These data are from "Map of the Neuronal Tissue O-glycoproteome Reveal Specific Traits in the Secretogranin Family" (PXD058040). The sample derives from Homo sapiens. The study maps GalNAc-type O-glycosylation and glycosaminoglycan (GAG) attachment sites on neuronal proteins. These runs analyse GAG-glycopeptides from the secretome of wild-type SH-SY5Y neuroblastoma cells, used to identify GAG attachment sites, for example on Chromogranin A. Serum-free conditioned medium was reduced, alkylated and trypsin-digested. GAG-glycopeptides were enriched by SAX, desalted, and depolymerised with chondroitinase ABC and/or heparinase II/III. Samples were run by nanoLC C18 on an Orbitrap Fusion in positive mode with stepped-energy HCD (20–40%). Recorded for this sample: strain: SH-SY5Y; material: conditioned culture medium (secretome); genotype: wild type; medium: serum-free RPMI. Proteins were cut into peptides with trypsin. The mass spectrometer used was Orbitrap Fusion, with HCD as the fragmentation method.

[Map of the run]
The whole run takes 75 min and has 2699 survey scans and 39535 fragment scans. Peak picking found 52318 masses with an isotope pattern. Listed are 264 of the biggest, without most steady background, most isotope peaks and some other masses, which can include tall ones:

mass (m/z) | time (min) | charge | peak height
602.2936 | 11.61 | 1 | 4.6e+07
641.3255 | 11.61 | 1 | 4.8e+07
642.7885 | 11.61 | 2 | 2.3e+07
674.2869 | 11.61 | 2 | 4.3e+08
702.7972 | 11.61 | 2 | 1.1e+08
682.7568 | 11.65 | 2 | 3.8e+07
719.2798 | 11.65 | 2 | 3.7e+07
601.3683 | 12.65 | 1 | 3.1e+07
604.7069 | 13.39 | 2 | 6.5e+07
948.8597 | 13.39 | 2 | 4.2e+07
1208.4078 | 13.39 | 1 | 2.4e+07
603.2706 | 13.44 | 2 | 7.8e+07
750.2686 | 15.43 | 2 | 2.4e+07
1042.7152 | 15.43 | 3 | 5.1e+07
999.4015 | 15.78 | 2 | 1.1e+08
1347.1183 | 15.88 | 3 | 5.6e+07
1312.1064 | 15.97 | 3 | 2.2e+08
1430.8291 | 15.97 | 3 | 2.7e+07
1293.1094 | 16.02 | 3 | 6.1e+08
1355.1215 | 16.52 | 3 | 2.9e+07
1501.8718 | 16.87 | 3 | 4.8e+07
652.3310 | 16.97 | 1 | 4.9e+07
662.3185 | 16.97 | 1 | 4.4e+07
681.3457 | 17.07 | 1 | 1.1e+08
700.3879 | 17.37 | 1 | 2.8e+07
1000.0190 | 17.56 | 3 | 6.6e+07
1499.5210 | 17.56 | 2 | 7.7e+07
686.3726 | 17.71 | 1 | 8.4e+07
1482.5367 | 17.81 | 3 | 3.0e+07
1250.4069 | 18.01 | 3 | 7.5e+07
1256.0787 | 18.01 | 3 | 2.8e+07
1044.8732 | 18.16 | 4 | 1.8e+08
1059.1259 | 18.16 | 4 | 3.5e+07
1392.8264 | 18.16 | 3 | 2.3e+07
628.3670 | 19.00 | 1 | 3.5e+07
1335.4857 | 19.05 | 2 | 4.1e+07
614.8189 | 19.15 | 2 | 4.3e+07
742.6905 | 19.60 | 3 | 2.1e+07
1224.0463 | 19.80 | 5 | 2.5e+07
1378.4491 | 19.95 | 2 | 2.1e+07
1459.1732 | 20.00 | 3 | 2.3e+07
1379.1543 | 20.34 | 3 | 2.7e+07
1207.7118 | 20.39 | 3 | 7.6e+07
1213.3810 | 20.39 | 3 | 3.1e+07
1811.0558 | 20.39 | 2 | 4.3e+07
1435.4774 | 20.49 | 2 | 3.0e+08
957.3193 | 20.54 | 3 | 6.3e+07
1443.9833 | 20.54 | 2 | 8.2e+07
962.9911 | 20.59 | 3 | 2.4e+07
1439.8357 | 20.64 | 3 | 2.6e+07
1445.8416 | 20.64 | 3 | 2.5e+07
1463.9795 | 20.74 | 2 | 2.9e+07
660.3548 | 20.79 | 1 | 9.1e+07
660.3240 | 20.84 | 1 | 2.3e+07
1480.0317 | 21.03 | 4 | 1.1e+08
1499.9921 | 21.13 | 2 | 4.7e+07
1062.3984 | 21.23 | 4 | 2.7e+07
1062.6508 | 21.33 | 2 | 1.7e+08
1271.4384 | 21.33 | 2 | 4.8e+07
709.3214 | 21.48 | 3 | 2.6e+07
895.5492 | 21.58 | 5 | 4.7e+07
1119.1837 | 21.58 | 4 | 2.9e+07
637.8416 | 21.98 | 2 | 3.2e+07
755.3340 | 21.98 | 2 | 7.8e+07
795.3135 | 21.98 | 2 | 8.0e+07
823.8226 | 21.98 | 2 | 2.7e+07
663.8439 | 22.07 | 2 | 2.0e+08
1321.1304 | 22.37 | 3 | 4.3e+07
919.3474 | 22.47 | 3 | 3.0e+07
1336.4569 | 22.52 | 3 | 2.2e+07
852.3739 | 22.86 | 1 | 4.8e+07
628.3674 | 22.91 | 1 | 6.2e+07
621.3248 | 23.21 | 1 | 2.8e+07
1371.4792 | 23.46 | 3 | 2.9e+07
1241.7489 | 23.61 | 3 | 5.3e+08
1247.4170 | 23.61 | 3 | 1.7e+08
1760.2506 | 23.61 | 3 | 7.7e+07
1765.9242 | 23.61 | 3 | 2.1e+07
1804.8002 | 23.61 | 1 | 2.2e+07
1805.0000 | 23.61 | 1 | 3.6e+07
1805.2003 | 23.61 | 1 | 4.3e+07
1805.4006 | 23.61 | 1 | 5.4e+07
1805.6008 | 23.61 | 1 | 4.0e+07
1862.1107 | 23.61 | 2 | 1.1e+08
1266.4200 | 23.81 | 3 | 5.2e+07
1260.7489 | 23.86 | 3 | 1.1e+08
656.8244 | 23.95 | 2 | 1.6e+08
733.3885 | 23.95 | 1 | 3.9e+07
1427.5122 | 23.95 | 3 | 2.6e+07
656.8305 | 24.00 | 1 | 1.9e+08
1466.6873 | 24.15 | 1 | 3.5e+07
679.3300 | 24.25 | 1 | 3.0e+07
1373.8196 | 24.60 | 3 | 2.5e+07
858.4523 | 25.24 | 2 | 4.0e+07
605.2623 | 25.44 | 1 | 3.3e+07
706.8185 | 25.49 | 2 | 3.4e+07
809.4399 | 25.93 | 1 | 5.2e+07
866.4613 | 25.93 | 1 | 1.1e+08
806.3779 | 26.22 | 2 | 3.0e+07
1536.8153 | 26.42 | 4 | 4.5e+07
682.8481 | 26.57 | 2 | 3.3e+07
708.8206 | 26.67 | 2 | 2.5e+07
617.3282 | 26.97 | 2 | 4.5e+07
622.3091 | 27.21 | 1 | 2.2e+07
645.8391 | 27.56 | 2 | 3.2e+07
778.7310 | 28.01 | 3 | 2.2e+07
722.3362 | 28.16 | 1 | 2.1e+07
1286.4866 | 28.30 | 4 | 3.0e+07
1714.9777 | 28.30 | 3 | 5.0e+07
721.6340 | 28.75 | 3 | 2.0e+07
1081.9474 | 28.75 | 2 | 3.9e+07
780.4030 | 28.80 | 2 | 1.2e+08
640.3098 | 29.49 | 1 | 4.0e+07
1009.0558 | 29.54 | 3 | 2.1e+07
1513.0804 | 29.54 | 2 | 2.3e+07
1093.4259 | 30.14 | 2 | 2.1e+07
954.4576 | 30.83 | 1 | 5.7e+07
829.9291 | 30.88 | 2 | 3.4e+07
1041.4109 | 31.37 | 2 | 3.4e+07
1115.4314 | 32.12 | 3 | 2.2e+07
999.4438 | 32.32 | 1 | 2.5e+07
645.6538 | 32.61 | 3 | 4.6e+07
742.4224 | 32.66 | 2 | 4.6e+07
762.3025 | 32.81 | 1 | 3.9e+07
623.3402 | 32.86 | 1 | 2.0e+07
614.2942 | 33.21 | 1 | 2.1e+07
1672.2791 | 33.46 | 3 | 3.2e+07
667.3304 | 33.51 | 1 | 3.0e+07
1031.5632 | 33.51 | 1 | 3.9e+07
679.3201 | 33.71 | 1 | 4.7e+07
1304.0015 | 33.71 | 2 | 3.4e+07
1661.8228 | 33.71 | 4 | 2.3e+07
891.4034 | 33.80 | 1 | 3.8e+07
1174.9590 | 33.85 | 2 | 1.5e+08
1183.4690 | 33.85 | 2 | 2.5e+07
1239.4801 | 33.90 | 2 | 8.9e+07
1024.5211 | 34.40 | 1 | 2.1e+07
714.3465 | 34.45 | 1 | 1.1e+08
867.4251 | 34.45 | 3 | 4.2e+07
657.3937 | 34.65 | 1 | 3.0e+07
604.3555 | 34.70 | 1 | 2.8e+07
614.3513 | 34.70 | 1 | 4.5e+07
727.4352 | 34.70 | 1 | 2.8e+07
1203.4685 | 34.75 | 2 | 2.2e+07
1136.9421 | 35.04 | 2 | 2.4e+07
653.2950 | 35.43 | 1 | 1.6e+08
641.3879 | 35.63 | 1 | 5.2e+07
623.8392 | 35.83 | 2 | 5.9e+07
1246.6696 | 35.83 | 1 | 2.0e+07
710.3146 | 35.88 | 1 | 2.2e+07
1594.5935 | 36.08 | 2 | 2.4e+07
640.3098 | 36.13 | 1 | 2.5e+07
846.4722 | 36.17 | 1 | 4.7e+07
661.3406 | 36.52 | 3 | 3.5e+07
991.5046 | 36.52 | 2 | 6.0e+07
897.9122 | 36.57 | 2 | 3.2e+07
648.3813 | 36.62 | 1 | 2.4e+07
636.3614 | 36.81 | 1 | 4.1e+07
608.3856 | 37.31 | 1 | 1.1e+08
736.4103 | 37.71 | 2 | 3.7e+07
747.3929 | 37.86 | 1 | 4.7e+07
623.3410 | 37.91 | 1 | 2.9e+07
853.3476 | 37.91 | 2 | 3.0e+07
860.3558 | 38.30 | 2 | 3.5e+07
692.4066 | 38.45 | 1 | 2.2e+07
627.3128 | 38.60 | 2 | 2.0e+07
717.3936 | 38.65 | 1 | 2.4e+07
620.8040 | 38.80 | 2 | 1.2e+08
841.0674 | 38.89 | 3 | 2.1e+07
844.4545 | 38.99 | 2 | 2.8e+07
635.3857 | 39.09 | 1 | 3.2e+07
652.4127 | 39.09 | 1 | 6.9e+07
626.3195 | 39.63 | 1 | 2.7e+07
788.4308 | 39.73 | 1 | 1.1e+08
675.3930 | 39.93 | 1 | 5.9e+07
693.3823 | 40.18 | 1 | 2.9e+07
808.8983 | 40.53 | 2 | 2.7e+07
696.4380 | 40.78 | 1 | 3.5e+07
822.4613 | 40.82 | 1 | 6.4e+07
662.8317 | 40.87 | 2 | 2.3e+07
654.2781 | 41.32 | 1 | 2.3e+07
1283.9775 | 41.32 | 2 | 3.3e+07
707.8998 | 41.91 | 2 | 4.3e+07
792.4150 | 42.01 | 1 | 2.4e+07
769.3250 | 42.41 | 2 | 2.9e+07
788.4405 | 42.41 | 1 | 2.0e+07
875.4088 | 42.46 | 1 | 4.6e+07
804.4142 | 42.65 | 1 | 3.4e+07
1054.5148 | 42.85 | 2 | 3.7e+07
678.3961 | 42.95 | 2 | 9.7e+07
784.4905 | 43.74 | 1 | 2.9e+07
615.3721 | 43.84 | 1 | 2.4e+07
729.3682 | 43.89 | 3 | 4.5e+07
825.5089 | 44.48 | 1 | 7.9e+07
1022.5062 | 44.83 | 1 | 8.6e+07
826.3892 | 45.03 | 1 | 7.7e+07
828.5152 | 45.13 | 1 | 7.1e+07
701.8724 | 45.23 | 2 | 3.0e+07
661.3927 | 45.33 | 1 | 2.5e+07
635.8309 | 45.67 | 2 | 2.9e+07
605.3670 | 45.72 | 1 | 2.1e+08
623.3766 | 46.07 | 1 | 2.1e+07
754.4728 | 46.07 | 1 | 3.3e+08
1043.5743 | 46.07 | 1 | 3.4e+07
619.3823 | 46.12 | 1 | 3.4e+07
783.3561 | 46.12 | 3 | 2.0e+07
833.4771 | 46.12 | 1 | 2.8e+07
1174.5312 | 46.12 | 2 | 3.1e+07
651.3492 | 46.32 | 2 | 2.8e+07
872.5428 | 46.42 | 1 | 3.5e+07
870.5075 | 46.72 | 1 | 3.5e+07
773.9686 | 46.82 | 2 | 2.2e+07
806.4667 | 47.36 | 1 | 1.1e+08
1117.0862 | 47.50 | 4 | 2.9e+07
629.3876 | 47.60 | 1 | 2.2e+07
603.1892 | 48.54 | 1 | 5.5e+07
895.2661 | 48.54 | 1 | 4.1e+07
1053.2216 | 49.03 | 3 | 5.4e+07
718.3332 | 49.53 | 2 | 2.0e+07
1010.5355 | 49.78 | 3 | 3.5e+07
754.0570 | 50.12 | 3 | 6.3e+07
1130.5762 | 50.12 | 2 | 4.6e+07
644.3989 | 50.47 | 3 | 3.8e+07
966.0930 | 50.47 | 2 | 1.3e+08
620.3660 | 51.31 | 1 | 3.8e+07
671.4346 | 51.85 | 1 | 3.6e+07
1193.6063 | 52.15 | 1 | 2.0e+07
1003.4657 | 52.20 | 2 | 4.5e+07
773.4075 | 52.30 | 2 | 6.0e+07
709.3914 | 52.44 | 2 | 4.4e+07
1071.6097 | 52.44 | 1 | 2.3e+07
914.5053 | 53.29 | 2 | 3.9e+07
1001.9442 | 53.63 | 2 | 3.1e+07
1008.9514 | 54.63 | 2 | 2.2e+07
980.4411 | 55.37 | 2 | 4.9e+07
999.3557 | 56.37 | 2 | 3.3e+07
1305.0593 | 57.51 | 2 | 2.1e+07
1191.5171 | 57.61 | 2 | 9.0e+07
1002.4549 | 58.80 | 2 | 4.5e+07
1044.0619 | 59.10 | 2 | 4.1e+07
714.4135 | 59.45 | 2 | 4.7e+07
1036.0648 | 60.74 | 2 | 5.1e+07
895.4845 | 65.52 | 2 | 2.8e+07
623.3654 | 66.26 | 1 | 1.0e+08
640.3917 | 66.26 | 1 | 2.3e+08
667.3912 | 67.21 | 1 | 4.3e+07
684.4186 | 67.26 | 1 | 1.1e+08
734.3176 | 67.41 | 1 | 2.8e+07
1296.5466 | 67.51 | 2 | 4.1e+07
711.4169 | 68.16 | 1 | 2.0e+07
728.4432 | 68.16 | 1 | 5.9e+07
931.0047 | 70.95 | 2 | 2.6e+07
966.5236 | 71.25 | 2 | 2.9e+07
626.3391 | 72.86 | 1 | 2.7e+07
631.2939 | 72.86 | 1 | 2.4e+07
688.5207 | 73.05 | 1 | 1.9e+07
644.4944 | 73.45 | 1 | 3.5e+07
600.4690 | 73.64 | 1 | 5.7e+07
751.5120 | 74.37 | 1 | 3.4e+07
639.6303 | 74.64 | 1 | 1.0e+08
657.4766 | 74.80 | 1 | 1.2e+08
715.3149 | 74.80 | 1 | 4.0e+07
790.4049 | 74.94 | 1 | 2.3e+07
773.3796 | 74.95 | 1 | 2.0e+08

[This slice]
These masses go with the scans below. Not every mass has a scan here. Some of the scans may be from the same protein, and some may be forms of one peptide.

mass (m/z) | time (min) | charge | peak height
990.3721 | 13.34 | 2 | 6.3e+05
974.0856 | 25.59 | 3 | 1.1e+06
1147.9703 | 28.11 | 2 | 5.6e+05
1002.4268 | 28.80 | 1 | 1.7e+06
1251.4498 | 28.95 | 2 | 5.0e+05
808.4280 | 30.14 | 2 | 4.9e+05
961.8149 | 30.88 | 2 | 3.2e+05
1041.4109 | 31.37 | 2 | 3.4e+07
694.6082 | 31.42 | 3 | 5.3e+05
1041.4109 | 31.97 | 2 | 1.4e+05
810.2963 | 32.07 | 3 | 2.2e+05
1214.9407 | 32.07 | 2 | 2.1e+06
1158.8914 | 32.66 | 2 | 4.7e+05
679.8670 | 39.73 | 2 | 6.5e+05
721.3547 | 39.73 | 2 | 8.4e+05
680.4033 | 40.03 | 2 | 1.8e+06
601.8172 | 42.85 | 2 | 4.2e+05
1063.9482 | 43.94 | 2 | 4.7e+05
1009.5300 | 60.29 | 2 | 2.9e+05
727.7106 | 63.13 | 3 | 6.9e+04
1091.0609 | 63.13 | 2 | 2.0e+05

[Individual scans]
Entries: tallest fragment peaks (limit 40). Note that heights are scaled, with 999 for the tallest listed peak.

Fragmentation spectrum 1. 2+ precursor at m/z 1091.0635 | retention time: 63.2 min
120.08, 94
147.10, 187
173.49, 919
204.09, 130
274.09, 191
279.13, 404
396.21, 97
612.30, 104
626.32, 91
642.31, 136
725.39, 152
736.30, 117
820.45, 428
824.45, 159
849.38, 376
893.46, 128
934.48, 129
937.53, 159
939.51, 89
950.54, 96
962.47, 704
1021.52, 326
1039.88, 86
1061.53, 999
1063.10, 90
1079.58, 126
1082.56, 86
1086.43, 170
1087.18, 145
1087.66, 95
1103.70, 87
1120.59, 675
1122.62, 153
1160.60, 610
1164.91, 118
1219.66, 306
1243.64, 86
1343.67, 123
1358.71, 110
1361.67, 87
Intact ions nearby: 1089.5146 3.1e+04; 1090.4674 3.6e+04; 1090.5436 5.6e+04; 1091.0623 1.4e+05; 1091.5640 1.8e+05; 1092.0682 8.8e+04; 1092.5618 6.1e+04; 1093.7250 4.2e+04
Explained peaks: y3 at 396.21, y7 at 820.45, y8 at 934.48, y9 at 1021.52, y10 at 1120.59, y11 at 1219.66, b6 at 736.30, b7 at 849.38, b8 at 962.47, b9 at 1061.53, b10 at 1160.60, b12 at 1361.67, b12-H2O at 1343.67, parent-NH3^2 at 1082.56
Possible sequences:
  YSPDC[Carbamidomethyl]IIIVVSNPVDILTY | 0.90

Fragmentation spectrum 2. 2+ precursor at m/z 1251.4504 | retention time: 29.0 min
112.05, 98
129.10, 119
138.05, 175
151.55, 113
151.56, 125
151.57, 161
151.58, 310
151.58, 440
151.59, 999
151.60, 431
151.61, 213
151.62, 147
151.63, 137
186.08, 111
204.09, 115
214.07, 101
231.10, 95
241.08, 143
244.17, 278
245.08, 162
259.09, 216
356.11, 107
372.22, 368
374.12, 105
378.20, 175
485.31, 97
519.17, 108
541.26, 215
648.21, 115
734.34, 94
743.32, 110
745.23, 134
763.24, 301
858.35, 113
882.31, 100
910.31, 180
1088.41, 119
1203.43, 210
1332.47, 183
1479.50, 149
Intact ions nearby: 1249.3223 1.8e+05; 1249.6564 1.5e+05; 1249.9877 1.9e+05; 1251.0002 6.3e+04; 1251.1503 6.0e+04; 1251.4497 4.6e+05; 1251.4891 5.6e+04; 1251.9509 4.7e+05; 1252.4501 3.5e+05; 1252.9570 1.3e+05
Explained peaks: y4 at 378.20, y5 at 541.26, y7 at 743.32, y8 at 858.35, y10 at 1088.41, y11 at 1203.43, y12 at 1332.47, y13 at 1479.50, b5 at 519.17, b6 at 648.21, b7 at 763.24, b8 at 910.31, y1-H2O at 129.10, b7-H2O at 745.23, a8 at 882.31
Possible sequences:
  [Carbamidomethyl]-DSGSDEDFLM[Oxidation]EDDDDSDYGSSK | 0.65
  another sequence or form | 0.35

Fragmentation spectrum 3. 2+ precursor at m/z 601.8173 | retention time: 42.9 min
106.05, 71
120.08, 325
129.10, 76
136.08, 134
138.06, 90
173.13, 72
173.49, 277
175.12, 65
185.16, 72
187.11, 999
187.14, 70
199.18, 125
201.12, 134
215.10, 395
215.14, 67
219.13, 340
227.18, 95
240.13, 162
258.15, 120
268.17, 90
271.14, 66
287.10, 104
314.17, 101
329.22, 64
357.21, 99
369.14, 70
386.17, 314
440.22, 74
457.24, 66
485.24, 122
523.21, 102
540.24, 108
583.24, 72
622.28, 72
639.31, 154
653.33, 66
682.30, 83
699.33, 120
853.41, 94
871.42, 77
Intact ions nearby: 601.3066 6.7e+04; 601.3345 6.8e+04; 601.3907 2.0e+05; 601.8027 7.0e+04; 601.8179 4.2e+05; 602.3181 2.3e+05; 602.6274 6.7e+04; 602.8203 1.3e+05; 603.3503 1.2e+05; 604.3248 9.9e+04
Explained peaks: y1 at 106.05, y2 at 219.13, b2 at 215.10, b3 at 314.17, b5 at 485.24, b7 at 699.33, b9 at 871.42, y2-H2O at 201.12, b6-NH3 at 583.24, b7-NH3 at 682.30, b9-H2O at 853.41, a2 at 187.11, a5 at 457.24, internal TI-CO at 187.14, internal IL-CO at 199.18, internal TI at 215.14, internal IL at 227.18, internal VGN at 271.14, internal GND at 287.10, internal VGND at 386.17
Possible sequences:
  DVVGNDVATILS | 0.99

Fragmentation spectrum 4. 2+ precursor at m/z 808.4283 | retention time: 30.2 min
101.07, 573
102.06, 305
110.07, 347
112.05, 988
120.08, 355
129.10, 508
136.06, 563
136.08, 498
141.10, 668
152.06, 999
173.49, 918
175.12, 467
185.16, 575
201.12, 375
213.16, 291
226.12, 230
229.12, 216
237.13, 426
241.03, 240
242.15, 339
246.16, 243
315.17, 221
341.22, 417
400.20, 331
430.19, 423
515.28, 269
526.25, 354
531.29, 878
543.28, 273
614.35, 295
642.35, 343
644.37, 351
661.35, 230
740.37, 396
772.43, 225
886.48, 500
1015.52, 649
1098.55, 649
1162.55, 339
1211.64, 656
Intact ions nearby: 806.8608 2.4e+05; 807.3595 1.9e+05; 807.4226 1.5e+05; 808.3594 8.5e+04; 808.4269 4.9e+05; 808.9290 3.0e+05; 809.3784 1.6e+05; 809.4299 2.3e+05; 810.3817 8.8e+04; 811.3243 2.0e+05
Explained peaks: y1 at 175.12, y5 at 531.29, y6 at 644.37, y7 at 772.43, y8 at 886.48, y9 at 1015.52, y10 at 1162.55, b2 at 213.16, b3 at 341.22, y10-CH4SO at 1098.55, y11-CH4SO at 1211.64, a2 at 185.16, internal IGA at 242.15, immonium Q at 101.07, immonium E at 102.06
Possible sequences:
  VLQLM[Oxidation]ENQIGAVER | 0.99

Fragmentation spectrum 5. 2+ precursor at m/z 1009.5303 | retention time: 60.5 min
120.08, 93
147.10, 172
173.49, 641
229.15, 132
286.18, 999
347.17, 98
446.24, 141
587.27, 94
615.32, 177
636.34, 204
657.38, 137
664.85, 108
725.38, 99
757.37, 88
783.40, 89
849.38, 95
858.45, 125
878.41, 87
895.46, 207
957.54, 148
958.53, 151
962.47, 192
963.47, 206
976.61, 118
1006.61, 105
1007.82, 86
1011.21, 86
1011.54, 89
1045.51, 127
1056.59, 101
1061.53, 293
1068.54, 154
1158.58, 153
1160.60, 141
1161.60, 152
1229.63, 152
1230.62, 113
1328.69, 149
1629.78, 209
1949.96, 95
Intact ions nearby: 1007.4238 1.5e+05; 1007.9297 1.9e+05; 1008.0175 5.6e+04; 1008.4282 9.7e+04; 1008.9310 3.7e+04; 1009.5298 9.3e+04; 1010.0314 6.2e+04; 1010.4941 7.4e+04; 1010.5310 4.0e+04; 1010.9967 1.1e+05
Against scan 1, the neutral mass is about 163.07 Da lighter. The peaks in common include that scan's b7, b8, b9 and b10. Shifted by that mass: that scan's y7 to 657.38 (y6 here), y9 to 858.45 (y8 here), y10 to 957.54 (y9 here), y11 to 1056.59 (y10 here).
Explained peaks: y6 at 657.38, y8 at 858.45, y9 at 957.54, y10 at 1056.59, b7 at 849.38, b8 at 962.47, b9 at 1061.53, b10 at 1160.60, b11-H2O at 1229.63, internal VVS at 286.18, y9+i at 958.53, b8+i at 963.47, b10+i at 1161.60
Possible sequences:
  YSPDC[Carbamidomethyl]IIIVVSNPVDILT | 0.90

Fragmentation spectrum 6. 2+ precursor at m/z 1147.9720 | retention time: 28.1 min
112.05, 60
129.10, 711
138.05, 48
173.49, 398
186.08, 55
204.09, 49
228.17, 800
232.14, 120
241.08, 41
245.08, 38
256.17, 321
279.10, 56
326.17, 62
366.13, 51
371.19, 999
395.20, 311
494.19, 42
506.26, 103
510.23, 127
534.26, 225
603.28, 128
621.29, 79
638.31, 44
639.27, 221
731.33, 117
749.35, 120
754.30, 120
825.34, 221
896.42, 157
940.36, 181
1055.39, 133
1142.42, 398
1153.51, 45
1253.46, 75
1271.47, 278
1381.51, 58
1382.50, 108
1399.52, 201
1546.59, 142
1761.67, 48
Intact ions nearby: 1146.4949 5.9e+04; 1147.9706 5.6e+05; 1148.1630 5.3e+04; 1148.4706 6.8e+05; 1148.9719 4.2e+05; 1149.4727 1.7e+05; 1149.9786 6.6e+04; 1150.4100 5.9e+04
Explained peaks: y2 at 232.14, y3 at 395.20, y4 at 510.23, y5 at 639.27, y6 at 754.30, y7 at 825.34, y8 at 940.36, y9 at 1055.39, y10 at 1142.42, y11 at 1271.47, y12 at 1399.52, y13 at 1546.59, y15 at 1761.67, b2 at 256.17, b3 at 371.19, b4 at 534.26, b5 at 621.29, b6 at 749.35, b7 at 896.42, b9 at 1153.51, y11-H2O at 1253.46, y12-H2O at 1381.51, y12-NH3 at 1382.50, b5-H2O at 603.28, b6-H2O at 731.33, a1 at 129.10, a2 at 228.17, a4 at 506.26, internal DE at 245.08, internal DY at 279.10, internal DYS at 366.13, internal DYSQ at 494.19
Possible sequences:
  [Carbamidomethyl]-VVDYSQFQESDDADEDYGR | 0.75
  another sequence or form | 0.25

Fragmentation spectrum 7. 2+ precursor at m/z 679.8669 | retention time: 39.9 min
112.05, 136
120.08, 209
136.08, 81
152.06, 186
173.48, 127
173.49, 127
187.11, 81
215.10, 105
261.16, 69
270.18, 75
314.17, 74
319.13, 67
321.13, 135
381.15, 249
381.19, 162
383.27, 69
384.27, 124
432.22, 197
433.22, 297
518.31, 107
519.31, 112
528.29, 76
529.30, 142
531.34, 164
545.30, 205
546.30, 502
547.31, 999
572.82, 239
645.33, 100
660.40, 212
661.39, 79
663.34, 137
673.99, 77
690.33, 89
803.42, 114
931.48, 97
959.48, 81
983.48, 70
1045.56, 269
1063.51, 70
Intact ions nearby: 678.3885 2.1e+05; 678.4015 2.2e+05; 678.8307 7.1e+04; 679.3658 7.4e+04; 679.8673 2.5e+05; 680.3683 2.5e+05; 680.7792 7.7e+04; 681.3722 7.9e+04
Explained peaks: y6 at 660.40, y10 at 1045.56, y11^2 at 572.82, b2 at 215.10, b3 at 314.17, a2 at 187.11
Possible sequences:
  DVVGNDVATILSR | 0.90

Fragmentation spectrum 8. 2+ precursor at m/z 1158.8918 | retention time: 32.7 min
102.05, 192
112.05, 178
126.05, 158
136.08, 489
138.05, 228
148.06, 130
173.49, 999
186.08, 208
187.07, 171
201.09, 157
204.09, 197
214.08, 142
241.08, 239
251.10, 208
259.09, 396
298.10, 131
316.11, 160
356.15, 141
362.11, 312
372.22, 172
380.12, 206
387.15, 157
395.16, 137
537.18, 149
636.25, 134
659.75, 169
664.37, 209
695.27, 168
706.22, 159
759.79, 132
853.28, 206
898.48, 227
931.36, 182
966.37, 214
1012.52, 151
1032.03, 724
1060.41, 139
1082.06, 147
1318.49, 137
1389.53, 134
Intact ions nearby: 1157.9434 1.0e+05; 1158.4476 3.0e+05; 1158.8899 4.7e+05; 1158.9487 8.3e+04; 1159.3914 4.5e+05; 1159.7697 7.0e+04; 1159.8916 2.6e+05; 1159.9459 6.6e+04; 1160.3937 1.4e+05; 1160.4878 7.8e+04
Explained peaks: b7 at 706.22, b8 at 853.28, b9 at 966.37, y4-H2O at 395.16, immonium E at 102.05, immonium Y at 136.08
Possible sequences:
  DSGSDEDFLM[Oxidation]EDDDDSDYGSS | 0.60
  another sequence or form | 0.40

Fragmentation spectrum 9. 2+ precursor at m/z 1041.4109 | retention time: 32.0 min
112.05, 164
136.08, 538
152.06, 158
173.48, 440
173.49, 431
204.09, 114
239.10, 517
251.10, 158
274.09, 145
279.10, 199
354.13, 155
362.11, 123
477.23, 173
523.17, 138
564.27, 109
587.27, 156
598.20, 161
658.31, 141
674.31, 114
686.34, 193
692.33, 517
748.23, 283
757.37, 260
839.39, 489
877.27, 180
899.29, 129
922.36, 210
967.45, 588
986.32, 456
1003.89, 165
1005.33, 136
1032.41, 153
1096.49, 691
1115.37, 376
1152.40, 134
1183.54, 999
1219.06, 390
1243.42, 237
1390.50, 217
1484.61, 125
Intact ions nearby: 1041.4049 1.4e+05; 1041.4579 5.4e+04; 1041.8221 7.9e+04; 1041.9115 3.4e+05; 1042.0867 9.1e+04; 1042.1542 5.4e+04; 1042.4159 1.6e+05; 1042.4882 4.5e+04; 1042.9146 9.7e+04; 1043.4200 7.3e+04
Explained peaks: y2 at 239.10, y3 at 354.13, y5 at 598.20, y8 at 899.29, y9 at 986.32, y10 at 1115.37, y11 at 1243.42, y12 at 1390.50, b4 at 477.23, b5 at 564.27, b6 at 692.33, b7 at 839.39, b8 at 967.45, b9 at 1096.49, b13 at 1484.61, b6-H2O at 674.31, parent-H2O^2 at 1032.41, internal YS at 251.10, internal DY at 279.10, internal DEDY at 523.17, immonium Y at 136.08
Possible sequences:
  VVDYSQFQESDDADEDYG | 0.99

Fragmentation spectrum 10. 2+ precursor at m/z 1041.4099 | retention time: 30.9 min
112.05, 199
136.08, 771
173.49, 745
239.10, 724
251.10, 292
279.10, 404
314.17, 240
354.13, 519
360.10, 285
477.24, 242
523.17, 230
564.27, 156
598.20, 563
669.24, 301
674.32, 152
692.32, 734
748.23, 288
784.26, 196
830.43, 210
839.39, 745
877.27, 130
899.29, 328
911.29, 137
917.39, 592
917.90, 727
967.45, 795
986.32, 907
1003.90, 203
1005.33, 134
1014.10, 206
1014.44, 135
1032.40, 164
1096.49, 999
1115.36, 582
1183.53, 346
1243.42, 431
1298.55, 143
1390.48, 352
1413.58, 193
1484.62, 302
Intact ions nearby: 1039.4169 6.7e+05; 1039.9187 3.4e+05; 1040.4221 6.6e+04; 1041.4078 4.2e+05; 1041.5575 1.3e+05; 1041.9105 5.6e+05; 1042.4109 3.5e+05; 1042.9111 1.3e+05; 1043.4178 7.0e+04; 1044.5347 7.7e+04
Same precursor as scan 9. Shared peaks include that scan's y2, y3, y5, y8, y9, y10, y11 and y12.
Explained peaks: y2 at 239.10, y3 at 354.13, y5 at 598.20, y6 at 669.24, y7 at 784.26, y8 at 899.29, y9 at 986.32, y10 at 1115.36, y11 at 1243.42, y12 at 1390.48, b3 at 314.17, b4 at 477.24, b5 at 564.27, b6 at 692.32, b7 at 839.39, b8 at 967.45, b9 at 1096.49, b10 at 1183.53, b11 at 1298.55, b12 at 1413.58, b13 at 1484.62, b6-H2O at 674.32, parent-H2O^2 at 1032.40, internal YS at 251.10, internal DY at 279.10, internal DED at 360.10, internal DEDY at 523.17, immonium Y at 136.08
Possible sequences:
  VVDYSQFQESDDADEDYG | 0.99

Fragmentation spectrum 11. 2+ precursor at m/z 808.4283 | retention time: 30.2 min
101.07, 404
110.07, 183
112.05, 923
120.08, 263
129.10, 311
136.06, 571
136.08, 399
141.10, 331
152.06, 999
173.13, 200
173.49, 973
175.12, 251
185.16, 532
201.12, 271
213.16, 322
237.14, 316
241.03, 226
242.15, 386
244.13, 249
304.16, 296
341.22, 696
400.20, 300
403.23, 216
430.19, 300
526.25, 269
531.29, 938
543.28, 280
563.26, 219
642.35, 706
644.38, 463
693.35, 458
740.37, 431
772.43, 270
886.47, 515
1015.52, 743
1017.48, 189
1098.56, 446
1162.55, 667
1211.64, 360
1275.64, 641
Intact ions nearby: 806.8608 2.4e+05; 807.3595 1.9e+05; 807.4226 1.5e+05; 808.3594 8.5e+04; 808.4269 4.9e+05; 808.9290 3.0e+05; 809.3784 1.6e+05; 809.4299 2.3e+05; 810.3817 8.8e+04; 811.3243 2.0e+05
The same precursor as scan 4 and at about the same time. The peaks in common include scan 4's b3, y1, y5, y6, y7, y8, y9 and y10.
Explained peaks: y1 at 175.12, y2 at 304.16, y3 at 403.23, y5 at 531.29, y6 at 644.38, y7 at 772.43, y8 at 886.47, y9 at 1015.52, y10 at 1162.55, y11 at 1275.64, b2 at 213.16, b3 at 341.22, y10-CH4SO at 1098.56, y11-CH4SO at 1211.64, y12-H2O^2 at 693.35, a2 at 185.16, internal LQ at 242.15, immonium Q at 101.07
Possible sequences:
  VLQLM[Oxidation]ENQIGAVER | 0.99

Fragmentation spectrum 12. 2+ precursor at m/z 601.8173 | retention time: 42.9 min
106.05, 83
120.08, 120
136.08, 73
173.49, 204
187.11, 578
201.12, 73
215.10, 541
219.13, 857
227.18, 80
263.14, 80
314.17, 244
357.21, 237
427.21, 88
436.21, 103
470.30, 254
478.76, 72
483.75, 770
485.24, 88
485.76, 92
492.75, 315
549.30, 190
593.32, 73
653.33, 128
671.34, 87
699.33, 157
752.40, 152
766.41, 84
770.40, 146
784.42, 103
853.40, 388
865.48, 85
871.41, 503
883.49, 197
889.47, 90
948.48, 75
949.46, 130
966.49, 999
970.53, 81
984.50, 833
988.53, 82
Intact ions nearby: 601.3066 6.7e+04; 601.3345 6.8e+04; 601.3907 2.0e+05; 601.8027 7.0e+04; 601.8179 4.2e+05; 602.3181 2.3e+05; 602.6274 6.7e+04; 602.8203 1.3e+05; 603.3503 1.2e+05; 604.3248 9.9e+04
The same precursor as scan 3 and at about the same time. The peaks in common include scan 3's b2, b3, b5, b7, b9, y1 and y2.
Explained peaks: y1 at 106.05, y2 at 219.13, y9 at 889.47, y10 at 988.53, b2 at 215.10, b3 at 314.17, b5 at 485.24, b7 at 699.33, b9 at 871.41, b10 at 984.50, y2-H2O at 201.12, y10-H2O at 970.53, b9-H2O at 853.40, b10-H2O at 966.49, a2 at 187.11, a7 at 671.34, internal IL at 227.18
Possible sequences:
  DVVGNDVATILS | 0.99

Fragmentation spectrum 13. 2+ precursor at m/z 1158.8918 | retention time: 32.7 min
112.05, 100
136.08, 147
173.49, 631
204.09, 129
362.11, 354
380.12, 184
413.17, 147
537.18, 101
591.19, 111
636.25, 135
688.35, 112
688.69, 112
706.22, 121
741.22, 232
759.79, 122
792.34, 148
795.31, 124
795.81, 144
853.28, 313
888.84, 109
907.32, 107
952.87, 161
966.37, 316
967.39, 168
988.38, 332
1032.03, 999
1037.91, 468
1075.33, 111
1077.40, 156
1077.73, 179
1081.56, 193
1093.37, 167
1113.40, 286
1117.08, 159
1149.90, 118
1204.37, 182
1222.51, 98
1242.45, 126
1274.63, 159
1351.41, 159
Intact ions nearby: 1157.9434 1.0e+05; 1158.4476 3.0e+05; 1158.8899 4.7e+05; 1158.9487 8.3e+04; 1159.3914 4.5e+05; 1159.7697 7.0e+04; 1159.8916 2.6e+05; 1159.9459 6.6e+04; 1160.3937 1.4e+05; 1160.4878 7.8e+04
Explained peaks: y4 at 413.17, y10 at 1075.33, y11 at 1204.37, y12 at 1351.41, b6 at 591.19, b7 at 706.22, b8 at 853.28, b9 at 966.37, b10 at 1113.40, b11 at 1242.45, immonium Y at 136.08
Possible sequences:
  DSGSDEDFLM[Oxidation]EDDDDSDYGSS | 0.90

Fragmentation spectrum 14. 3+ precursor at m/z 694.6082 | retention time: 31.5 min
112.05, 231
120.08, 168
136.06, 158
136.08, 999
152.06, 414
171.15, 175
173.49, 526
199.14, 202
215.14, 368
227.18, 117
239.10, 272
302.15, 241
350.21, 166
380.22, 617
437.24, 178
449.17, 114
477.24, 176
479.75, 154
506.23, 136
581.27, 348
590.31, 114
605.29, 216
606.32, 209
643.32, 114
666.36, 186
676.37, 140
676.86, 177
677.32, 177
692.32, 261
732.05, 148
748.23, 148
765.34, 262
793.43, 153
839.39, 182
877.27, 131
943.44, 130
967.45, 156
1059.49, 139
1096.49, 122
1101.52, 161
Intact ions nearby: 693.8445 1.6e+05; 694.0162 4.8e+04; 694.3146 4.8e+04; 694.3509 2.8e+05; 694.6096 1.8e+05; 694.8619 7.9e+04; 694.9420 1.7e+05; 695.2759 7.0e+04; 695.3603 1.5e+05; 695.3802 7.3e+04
The same neutral mass as scan 10, at another charge. Shared peaks include scan 10's b4, b6, b7, b8, b9 and y2.
Explained peaks: y2 at 239.10, b2 at 199.14, b4 at 477.24, b6 at 692.32, b7 at 839.39, b8 at 967.45, b9 at 1096.49, a2 at 171.15, immonium F at 120.08, immonium Y at 136.08
Possible sequences:
  VVDYSQFQESDDADEDYG | 0.90

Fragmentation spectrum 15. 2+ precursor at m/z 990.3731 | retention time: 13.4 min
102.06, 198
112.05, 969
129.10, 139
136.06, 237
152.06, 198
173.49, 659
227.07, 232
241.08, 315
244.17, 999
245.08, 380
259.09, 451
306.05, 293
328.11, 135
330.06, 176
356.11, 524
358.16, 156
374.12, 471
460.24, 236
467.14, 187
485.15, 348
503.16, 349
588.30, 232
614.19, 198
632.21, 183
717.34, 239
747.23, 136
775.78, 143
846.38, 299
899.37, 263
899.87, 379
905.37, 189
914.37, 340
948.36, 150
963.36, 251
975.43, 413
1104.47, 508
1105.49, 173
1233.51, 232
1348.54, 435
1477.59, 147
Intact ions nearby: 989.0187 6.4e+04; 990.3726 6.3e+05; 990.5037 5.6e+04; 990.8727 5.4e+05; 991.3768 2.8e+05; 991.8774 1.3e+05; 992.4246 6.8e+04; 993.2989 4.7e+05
Explained peaks: y2 at 244.17, y4 at 460.24, y5 at 588.30, y6 at 717.34, y7 at 846.38, y8 at 975.43, y9 at 1104.47, y10 at 1233.51, y11 at 1348.54, y12 at 1477.59, b2 at 245.08, b3 at 374.12, b4 at 503.16, b5 at 632.21, b6 at 747.23, y1-H2O at 129.10, b2-H2O at 227.07, b3-H2O at 356.11, b4-H2O at 485.15, b5-H2O at 614.19, a1 at 102.06, internal EE-H2O at 241.08, internal EE at 259.09
Possible sequences:
  EDEEEDEEEEEQTDPK | 0.99

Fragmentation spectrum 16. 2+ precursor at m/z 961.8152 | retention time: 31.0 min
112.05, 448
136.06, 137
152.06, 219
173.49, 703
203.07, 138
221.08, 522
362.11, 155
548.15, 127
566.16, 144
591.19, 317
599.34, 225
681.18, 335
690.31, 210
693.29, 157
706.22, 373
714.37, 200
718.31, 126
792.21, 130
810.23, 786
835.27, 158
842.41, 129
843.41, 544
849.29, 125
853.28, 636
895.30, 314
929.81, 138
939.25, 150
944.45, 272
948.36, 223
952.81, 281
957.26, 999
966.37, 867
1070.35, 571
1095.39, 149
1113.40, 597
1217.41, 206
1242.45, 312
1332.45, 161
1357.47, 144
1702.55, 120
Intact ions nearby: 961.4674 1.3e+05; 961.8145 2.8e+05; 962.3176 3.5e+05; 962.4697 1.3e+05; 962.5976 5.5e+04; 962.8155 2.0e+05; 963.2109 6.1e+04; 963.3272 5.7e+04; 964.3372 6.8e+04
Relative to scan 13, the neutral mass is about 394.15 Da lighter. Shared peaks include that scan's b6, b7, b8, b9, b10 and b11. Shifted by that mass: scan 13's y10 to 681.18 (y6 here), y11 to 810.23 (y7 here), y12 to 957.26 (y8 here).
Explained peaks: y2 at 221.08, y5 at 566.16, y6 at 681.18, y7 at 810.23, y8 at 957.26, y9 at 1070.35, y10 at 1217.41, y11 at 1332.45, b2 at 203.07, b6 at 591.19, b7 at 706.22, b8 at 853.28, b9 at 966.37, b10 at 1113.40, b11 at 1242.45, b12 at 1357.47, b15 at 1702.55, y5-H2O at 548.15, y7-H2O at 792.21, y8-H2O at 939.25, b8-H2O at 835.27, b9-H2O at 948.36, b10-H2O at 1095.39, parent-CH4SO^2 at 929.81, parent-H2O^2 at 952.81
Possible sequences:
  DSGSDEDFLM[Oxidation]EDDDDSD | 0.99

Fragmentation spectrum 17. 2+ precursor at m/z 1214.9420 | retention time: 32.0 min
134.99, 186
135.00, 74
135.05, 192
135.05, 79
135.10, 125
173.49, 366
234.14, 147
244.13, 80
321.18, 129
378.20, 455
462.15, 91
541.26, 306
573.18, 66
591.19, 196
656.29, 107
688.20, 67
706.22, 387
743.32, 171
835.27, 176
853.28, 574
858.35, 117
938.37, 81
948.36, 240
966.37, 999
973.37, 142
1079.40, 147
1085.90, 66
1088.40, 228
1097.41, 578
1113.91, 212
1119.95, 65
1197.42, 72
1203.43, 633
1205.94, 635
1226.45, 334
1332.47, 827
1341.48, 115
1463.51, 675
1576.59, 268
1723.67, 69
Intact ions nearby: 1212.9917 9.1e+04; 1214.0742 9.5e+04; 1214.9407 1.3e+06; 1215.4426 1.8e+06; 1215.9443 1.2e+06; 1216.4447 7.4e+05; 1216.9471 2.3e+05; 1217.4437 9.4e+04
Relative to scan 13, the neutral mass is about 112.10 Da heavier. Shared peaks include that scan's b6, b7, b8 and b9. Moved by the same mass: that scan's y12 to 1463.51 (y13 here).
Explained peaks: y2 at 234.14, y3 at 321.18, y4 at 378.20, y5 at 541.26, y6 at 656.29, y7 at 743.32, y8 at 858.35, y9 at 973.37, y10 at 1088.40, y11 at 1203.43, y12 at 1332.47, y13 at 1463.51, y14 at 1576.59, y15 at 1723.67, y20^2 at 1113.91, b5 at 462.15, b6 at 591.19, b7 at 706.22, b8 at 853.28, b9 at 966.37, b10 at 1097.41, b11 at 1226.45, b12 at 1341.48, b6-H2O at 573.18, b7-H2O at 688.20, b8-H2O at 835.27, b9-H2O at 948.36, b10-H2O at 1079.40, a9 at 938.37, parent-H2O^2 at 1205.94
Possible sequences:
  DSGSDEDFLMEDDDDSDYGSSK | 0.99

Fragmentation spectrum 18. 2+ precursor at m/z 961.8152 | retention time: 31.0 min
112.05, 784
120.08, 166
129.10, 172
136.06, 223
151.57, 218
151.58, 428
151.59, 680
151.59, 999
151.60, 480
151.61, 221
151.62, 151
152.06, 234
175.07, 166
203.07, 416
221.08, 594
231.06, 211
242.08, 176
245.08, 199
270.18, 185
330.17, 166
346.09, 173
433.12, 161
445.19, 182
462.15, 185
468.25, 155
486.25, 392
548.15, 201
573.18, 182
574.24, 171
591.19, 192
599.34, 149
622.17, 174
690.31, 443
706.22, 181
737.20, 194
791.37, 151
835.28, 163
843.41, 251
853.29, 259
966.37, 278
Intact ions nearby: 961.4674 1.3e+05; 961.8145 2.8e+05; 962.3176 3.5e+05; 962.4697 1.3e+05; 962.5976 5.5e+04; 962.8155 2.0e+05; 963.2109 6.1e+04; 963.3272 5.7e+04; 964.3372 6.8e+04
Same precursor as scan 16 and at about the same time. Recurring here: scan 16's b2, b6, b7, b8, b9 and y2.
Explained peaks: y2 at 221.08, b2 at 203.07, b5 at 462.15, b6 at 591.19, b7 at 706.22, b8 at 853.29, b9 at 966.37, y4-H2O at 433.12, y5-H2O at 548.15, b3-H2O at 242.08, b6-H2O at 573.18, b8-H2O at 835.28, a2 at 175.07, internal DDD at 346.09, immonium F at 120.08
Possible sequences:
  DSGSDEDFLM[Oxidation]EDDDDSD | 0.90

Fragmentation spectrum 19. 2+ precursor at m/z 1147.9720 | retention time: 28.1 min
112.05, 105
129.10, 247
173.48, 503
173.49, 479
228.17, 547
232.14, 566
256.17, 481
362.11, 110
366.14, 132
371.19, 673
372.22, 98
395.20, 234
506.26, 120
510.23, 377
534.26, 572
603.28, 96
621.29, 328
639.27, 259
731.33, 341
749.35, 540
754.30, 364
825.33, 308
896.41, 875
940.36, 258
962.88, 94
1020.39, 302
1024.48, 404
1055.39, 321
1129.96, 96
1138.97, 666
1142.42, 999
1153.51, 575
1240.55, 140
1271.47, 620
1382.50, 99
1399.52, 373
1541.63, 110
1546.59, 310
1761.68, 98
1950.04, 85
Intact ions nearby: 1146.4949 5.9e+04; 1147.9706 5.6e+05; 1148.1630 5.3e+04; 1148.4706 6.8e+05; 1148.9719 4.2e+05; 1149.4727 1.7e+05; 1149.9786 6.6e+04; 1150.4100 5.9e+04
Explained peaks: y2 at 232.14, y3 at 395.20, y4 at 510.23, y5 at 639.27, y6 at 754.30, y7 at 825.33, y8 at 940.36, y9 at 1055.39, y10 at 1142.42, y11 at 1271.47, y12 at 1399.52, y13 at 1546.59, y15 at 1761.68, y16^2 at 962.88, y17^2 at 1020.39, b2 at 256.17, b3 at 371.19, b4 at 534.26, b5 at 621.29, b6 at 749.35, b7 at 896.41, b8 at 1024.48, b9 at 1153.51, b10 at 1240.55, b13 at 1541.63, y12-NH3 at 1382.50, b5-H2O at 603.28, b6-H2O at 731.33, a1 at 129.10, a2 at 228.17, a4 at 506.26, parent-H2O^2 at 1138.97
Possible sequences:
  [Carbamidomethyl]-VVDYSQFQESDDADEDYGR | 0.75
  another sequence or form | 0.25

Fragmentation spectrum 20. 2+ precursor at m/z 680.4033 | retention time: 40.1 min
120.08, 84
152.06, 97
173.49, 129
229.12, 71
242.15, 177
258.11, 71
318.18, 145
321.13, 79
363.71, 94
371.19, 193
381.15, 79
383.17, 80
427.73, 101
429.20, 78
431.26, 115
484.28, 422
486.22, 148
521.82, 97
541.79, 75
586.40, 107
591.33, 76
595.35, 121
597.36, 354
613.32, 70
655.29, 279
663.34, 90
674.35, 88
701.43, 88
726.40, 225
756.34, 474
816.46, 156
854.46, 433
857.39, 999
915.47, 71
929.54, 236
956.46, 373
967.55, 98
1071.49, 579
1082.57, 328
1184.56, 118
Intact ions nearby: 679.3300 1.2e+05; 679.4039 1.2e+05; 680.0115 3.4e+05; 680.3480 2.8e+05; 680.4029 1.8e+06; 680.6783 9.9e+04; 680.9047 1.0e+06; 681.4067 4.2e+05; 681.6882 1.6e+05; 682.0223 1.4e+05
Explained peaks: y5 at 586.40, y6 at 701.43, y7 at 816.46, y8 at 929.54, y9^2 at 521.82, y10^2 at 595.35, b3 at 318.18, b4 at 431.26, immonium F at 120.08
Possible sequences:
  GLFIIDDKGILR | 0.90

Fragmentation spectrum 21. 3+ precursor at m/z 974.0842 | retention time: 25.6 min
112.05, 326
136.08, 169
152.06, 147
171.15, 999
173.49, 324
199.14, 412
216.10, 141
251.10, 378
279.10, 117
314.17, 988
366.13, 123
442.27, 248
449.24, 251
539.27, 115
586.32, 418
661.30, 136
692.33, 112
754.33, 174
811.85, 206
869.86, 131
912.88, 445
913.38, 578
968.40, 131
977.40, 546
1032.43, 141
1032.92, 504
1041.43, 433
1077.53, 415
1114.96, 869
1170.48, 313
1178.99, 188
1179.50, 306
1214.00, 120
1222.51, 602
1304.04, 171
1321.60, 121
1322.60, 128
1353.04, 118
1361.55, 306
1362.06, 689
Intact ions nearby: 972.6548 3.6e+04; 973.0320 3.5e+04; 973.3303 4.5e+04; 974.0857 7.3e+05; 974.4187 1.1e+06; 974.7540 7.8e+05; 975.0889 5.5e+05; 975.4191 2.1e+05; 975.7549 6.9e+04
Relative to scan 10, this peptide measures about 838.43 Da heavier. Recurring here: scan 10's b3 and b6. Moved by the same mass: scan 10's y2 to 1077.53 (y10 here).
Explained peaks: y4 at 442.27, y6 at 586.32, y10 at 1077.53, y10^2 at 539.27, y12 at 1321.60, y12^2 at 661.30, y14^2 at 754.33, y15^2 at 811.85, y17^2 at 912.88, y18^2 at 977.40, y19^2 at 1041.43, y20^2 at 1114.96, y21^2 at 1178.99, y22^2 at 1222.51, y23^2 at 1304.04, y24^2 at 1361.55, b2 at 199.14, b3 at 314.17, b6 at 692.33, y19-H2O^2 at 1032.43, y19-NH3^2 at 1032.92, y21-NH3^2 at 1170.48, y22-NH3^2 at 1214.00, y24-NH3^2 at 1353.04, a2 at 171.15, internal SQ at 216.10, internal YS at 251.10, internal DY at 279.10, internal DYS at 366.13, immonium Y at 136.08, y17^2+i at 913.38, y21^2+i at 1179.50, y12+i at 1322.60, y24^2+i at 1362.06
Possible sequences:
  VVDYSQFQESDDADEDYGRDSGPPTK | 0.99

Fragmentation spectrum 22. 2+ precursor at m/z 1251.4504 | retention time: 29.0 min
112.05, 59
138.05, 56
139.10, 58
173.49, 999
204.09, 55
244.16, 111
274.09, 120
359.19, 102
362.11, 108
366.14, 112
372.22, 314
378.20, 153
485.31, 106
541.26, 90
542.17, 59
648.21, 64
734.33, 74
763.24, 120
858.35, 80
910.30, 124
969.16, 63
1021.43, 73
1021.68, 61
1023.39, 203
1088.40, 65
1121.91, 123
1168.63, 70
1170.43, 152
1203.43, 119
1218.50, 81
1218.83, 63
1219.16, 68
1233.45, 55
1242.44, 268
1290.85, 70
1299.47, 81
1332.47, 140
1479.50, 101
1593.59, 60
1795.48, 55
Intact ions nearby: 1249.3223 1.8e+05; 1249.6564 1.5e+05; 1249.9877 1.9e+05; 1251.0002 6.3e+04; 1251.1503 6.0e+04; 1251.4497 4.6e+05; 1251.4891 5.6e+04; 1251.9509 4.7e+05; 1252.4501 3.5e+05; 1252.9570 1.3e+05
Relative to scan 17, the neutral mass is about 73.02 Da heavier. The peaks in common include that scan's y4, y5, y8, y10, y11 and y12. Shifted by that mass: that scan's b10 to 1170.43, b11 to 1299.47.
Explained peaks: y4 at 378.20, y5 at 541.26, y8 at 858.35, y10 at 1088.40, y11 at 1203.43, y12 at 1332.47, y13 at 1479.50, y20^2 at 1121.91, b6 at 648.21, b7 at 763.24, b8 at 910.30, b9 at 1023.39, b10 at 1170.43, b11 at 1299.47, parent-H2O^2 at 1242.44
Possible sequences:
  [Carbamidomethyl]-DSGSDEDFLM[Oxidation]EDDDDSDYGSSK | 0.70
  another sequence or form | 0.30

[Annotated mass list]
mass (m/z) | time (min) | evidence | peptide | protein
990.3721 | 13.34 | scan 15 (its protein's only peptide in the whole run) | EDEEEDEEEEEQTDPK | PLCB3 (rests on one peptide)
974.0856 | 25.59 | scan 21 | VVDYSQFQESDDADEDYGRDSGPPTK | NUCKS1
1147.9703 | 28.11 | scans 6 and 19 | [Carbamidomethyl]-VVDYSQFQESDDADEDYGR (uncertain) | NUCKS1, if the peptide is right
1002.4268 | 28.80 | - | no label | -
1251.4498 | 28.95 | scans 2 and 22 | [Carbamidomethyl]-DSGSDEDFLM[Oxidation]EDDDDSDYGSSK (uncertain) | NUCKS1, if the peptide is right
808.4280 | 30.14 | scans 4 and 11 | VLQLM[Oxidation]ENQIGAVER | SLIT1
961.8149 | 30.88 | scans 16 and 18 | DSGSDEDFLM[Oxidation]EDDDDSD | NUCKS1
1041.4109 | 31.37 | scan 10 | VVDYSQFQESDDADEDYG | NUCKS1
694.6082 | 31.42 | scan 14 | VVDYSQFQESDDADEDYG | NUCKS1
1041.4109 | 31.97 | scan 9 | VVDYSQFQESDDADEDYG | NUCKS1
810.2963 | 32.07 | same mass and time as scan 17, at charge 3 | DSGSDEDFLMEDDDDSDYGSSK | NUCKS1
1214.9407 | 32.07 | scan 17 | DSGSDEDFLMEDDDDSDYGSSK | NUCKS1
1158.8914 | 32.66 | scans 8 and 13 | DSGSDEDFLM[Oxidation]EDDDDSDYGSS | NUCKS1
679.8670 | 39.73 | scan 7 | DVVGNDVATILSR | WASF2
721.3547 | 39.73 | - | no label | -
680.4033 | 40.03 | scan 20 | GLFIIDDKGILR | PRDX1 (or a close relative)
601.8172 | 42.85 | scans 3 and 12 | DVVGNDVATILS | WASF2
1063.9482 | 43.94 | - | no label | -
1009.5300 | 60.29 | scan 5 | YSPDC[Carbamidomethyl]IIIVVSNPVDILT | LDHB
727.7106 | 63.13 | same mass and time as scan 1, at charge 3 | YSPDC[Carbamidomethyl]IIIVVSNPVDILTY | LDHB
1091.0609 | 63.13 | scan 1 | YSPDC[Carbamidomethyl]IIIVVSNPVDILTY | LDHB

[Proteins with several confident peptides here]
- Scans 1 and 5: 2 peptides of L-lactate dehydrogenase B chain (LDHB, P07195). These scans cover residues 128-146 of its 334 residues.
- Scans 3, 7 and 12: 2 peptides of Actin-binding protein WASF2 (WASF2, Q9Y6W5). These scans cover residues 463-475 of its 498 residues.
- Scans 9, 10, 13, 14, 16, 17, 18 and 21: 5 peptides of Nuclear ubiquitous casein and cyclin-dependent kinase substrate 1 (NUCKS1, Q9H1E3). These scans cover residues 10-35 and 129-150 of its 243 residues. Scans 2, 6, 8, 19 and 22 may belong here too.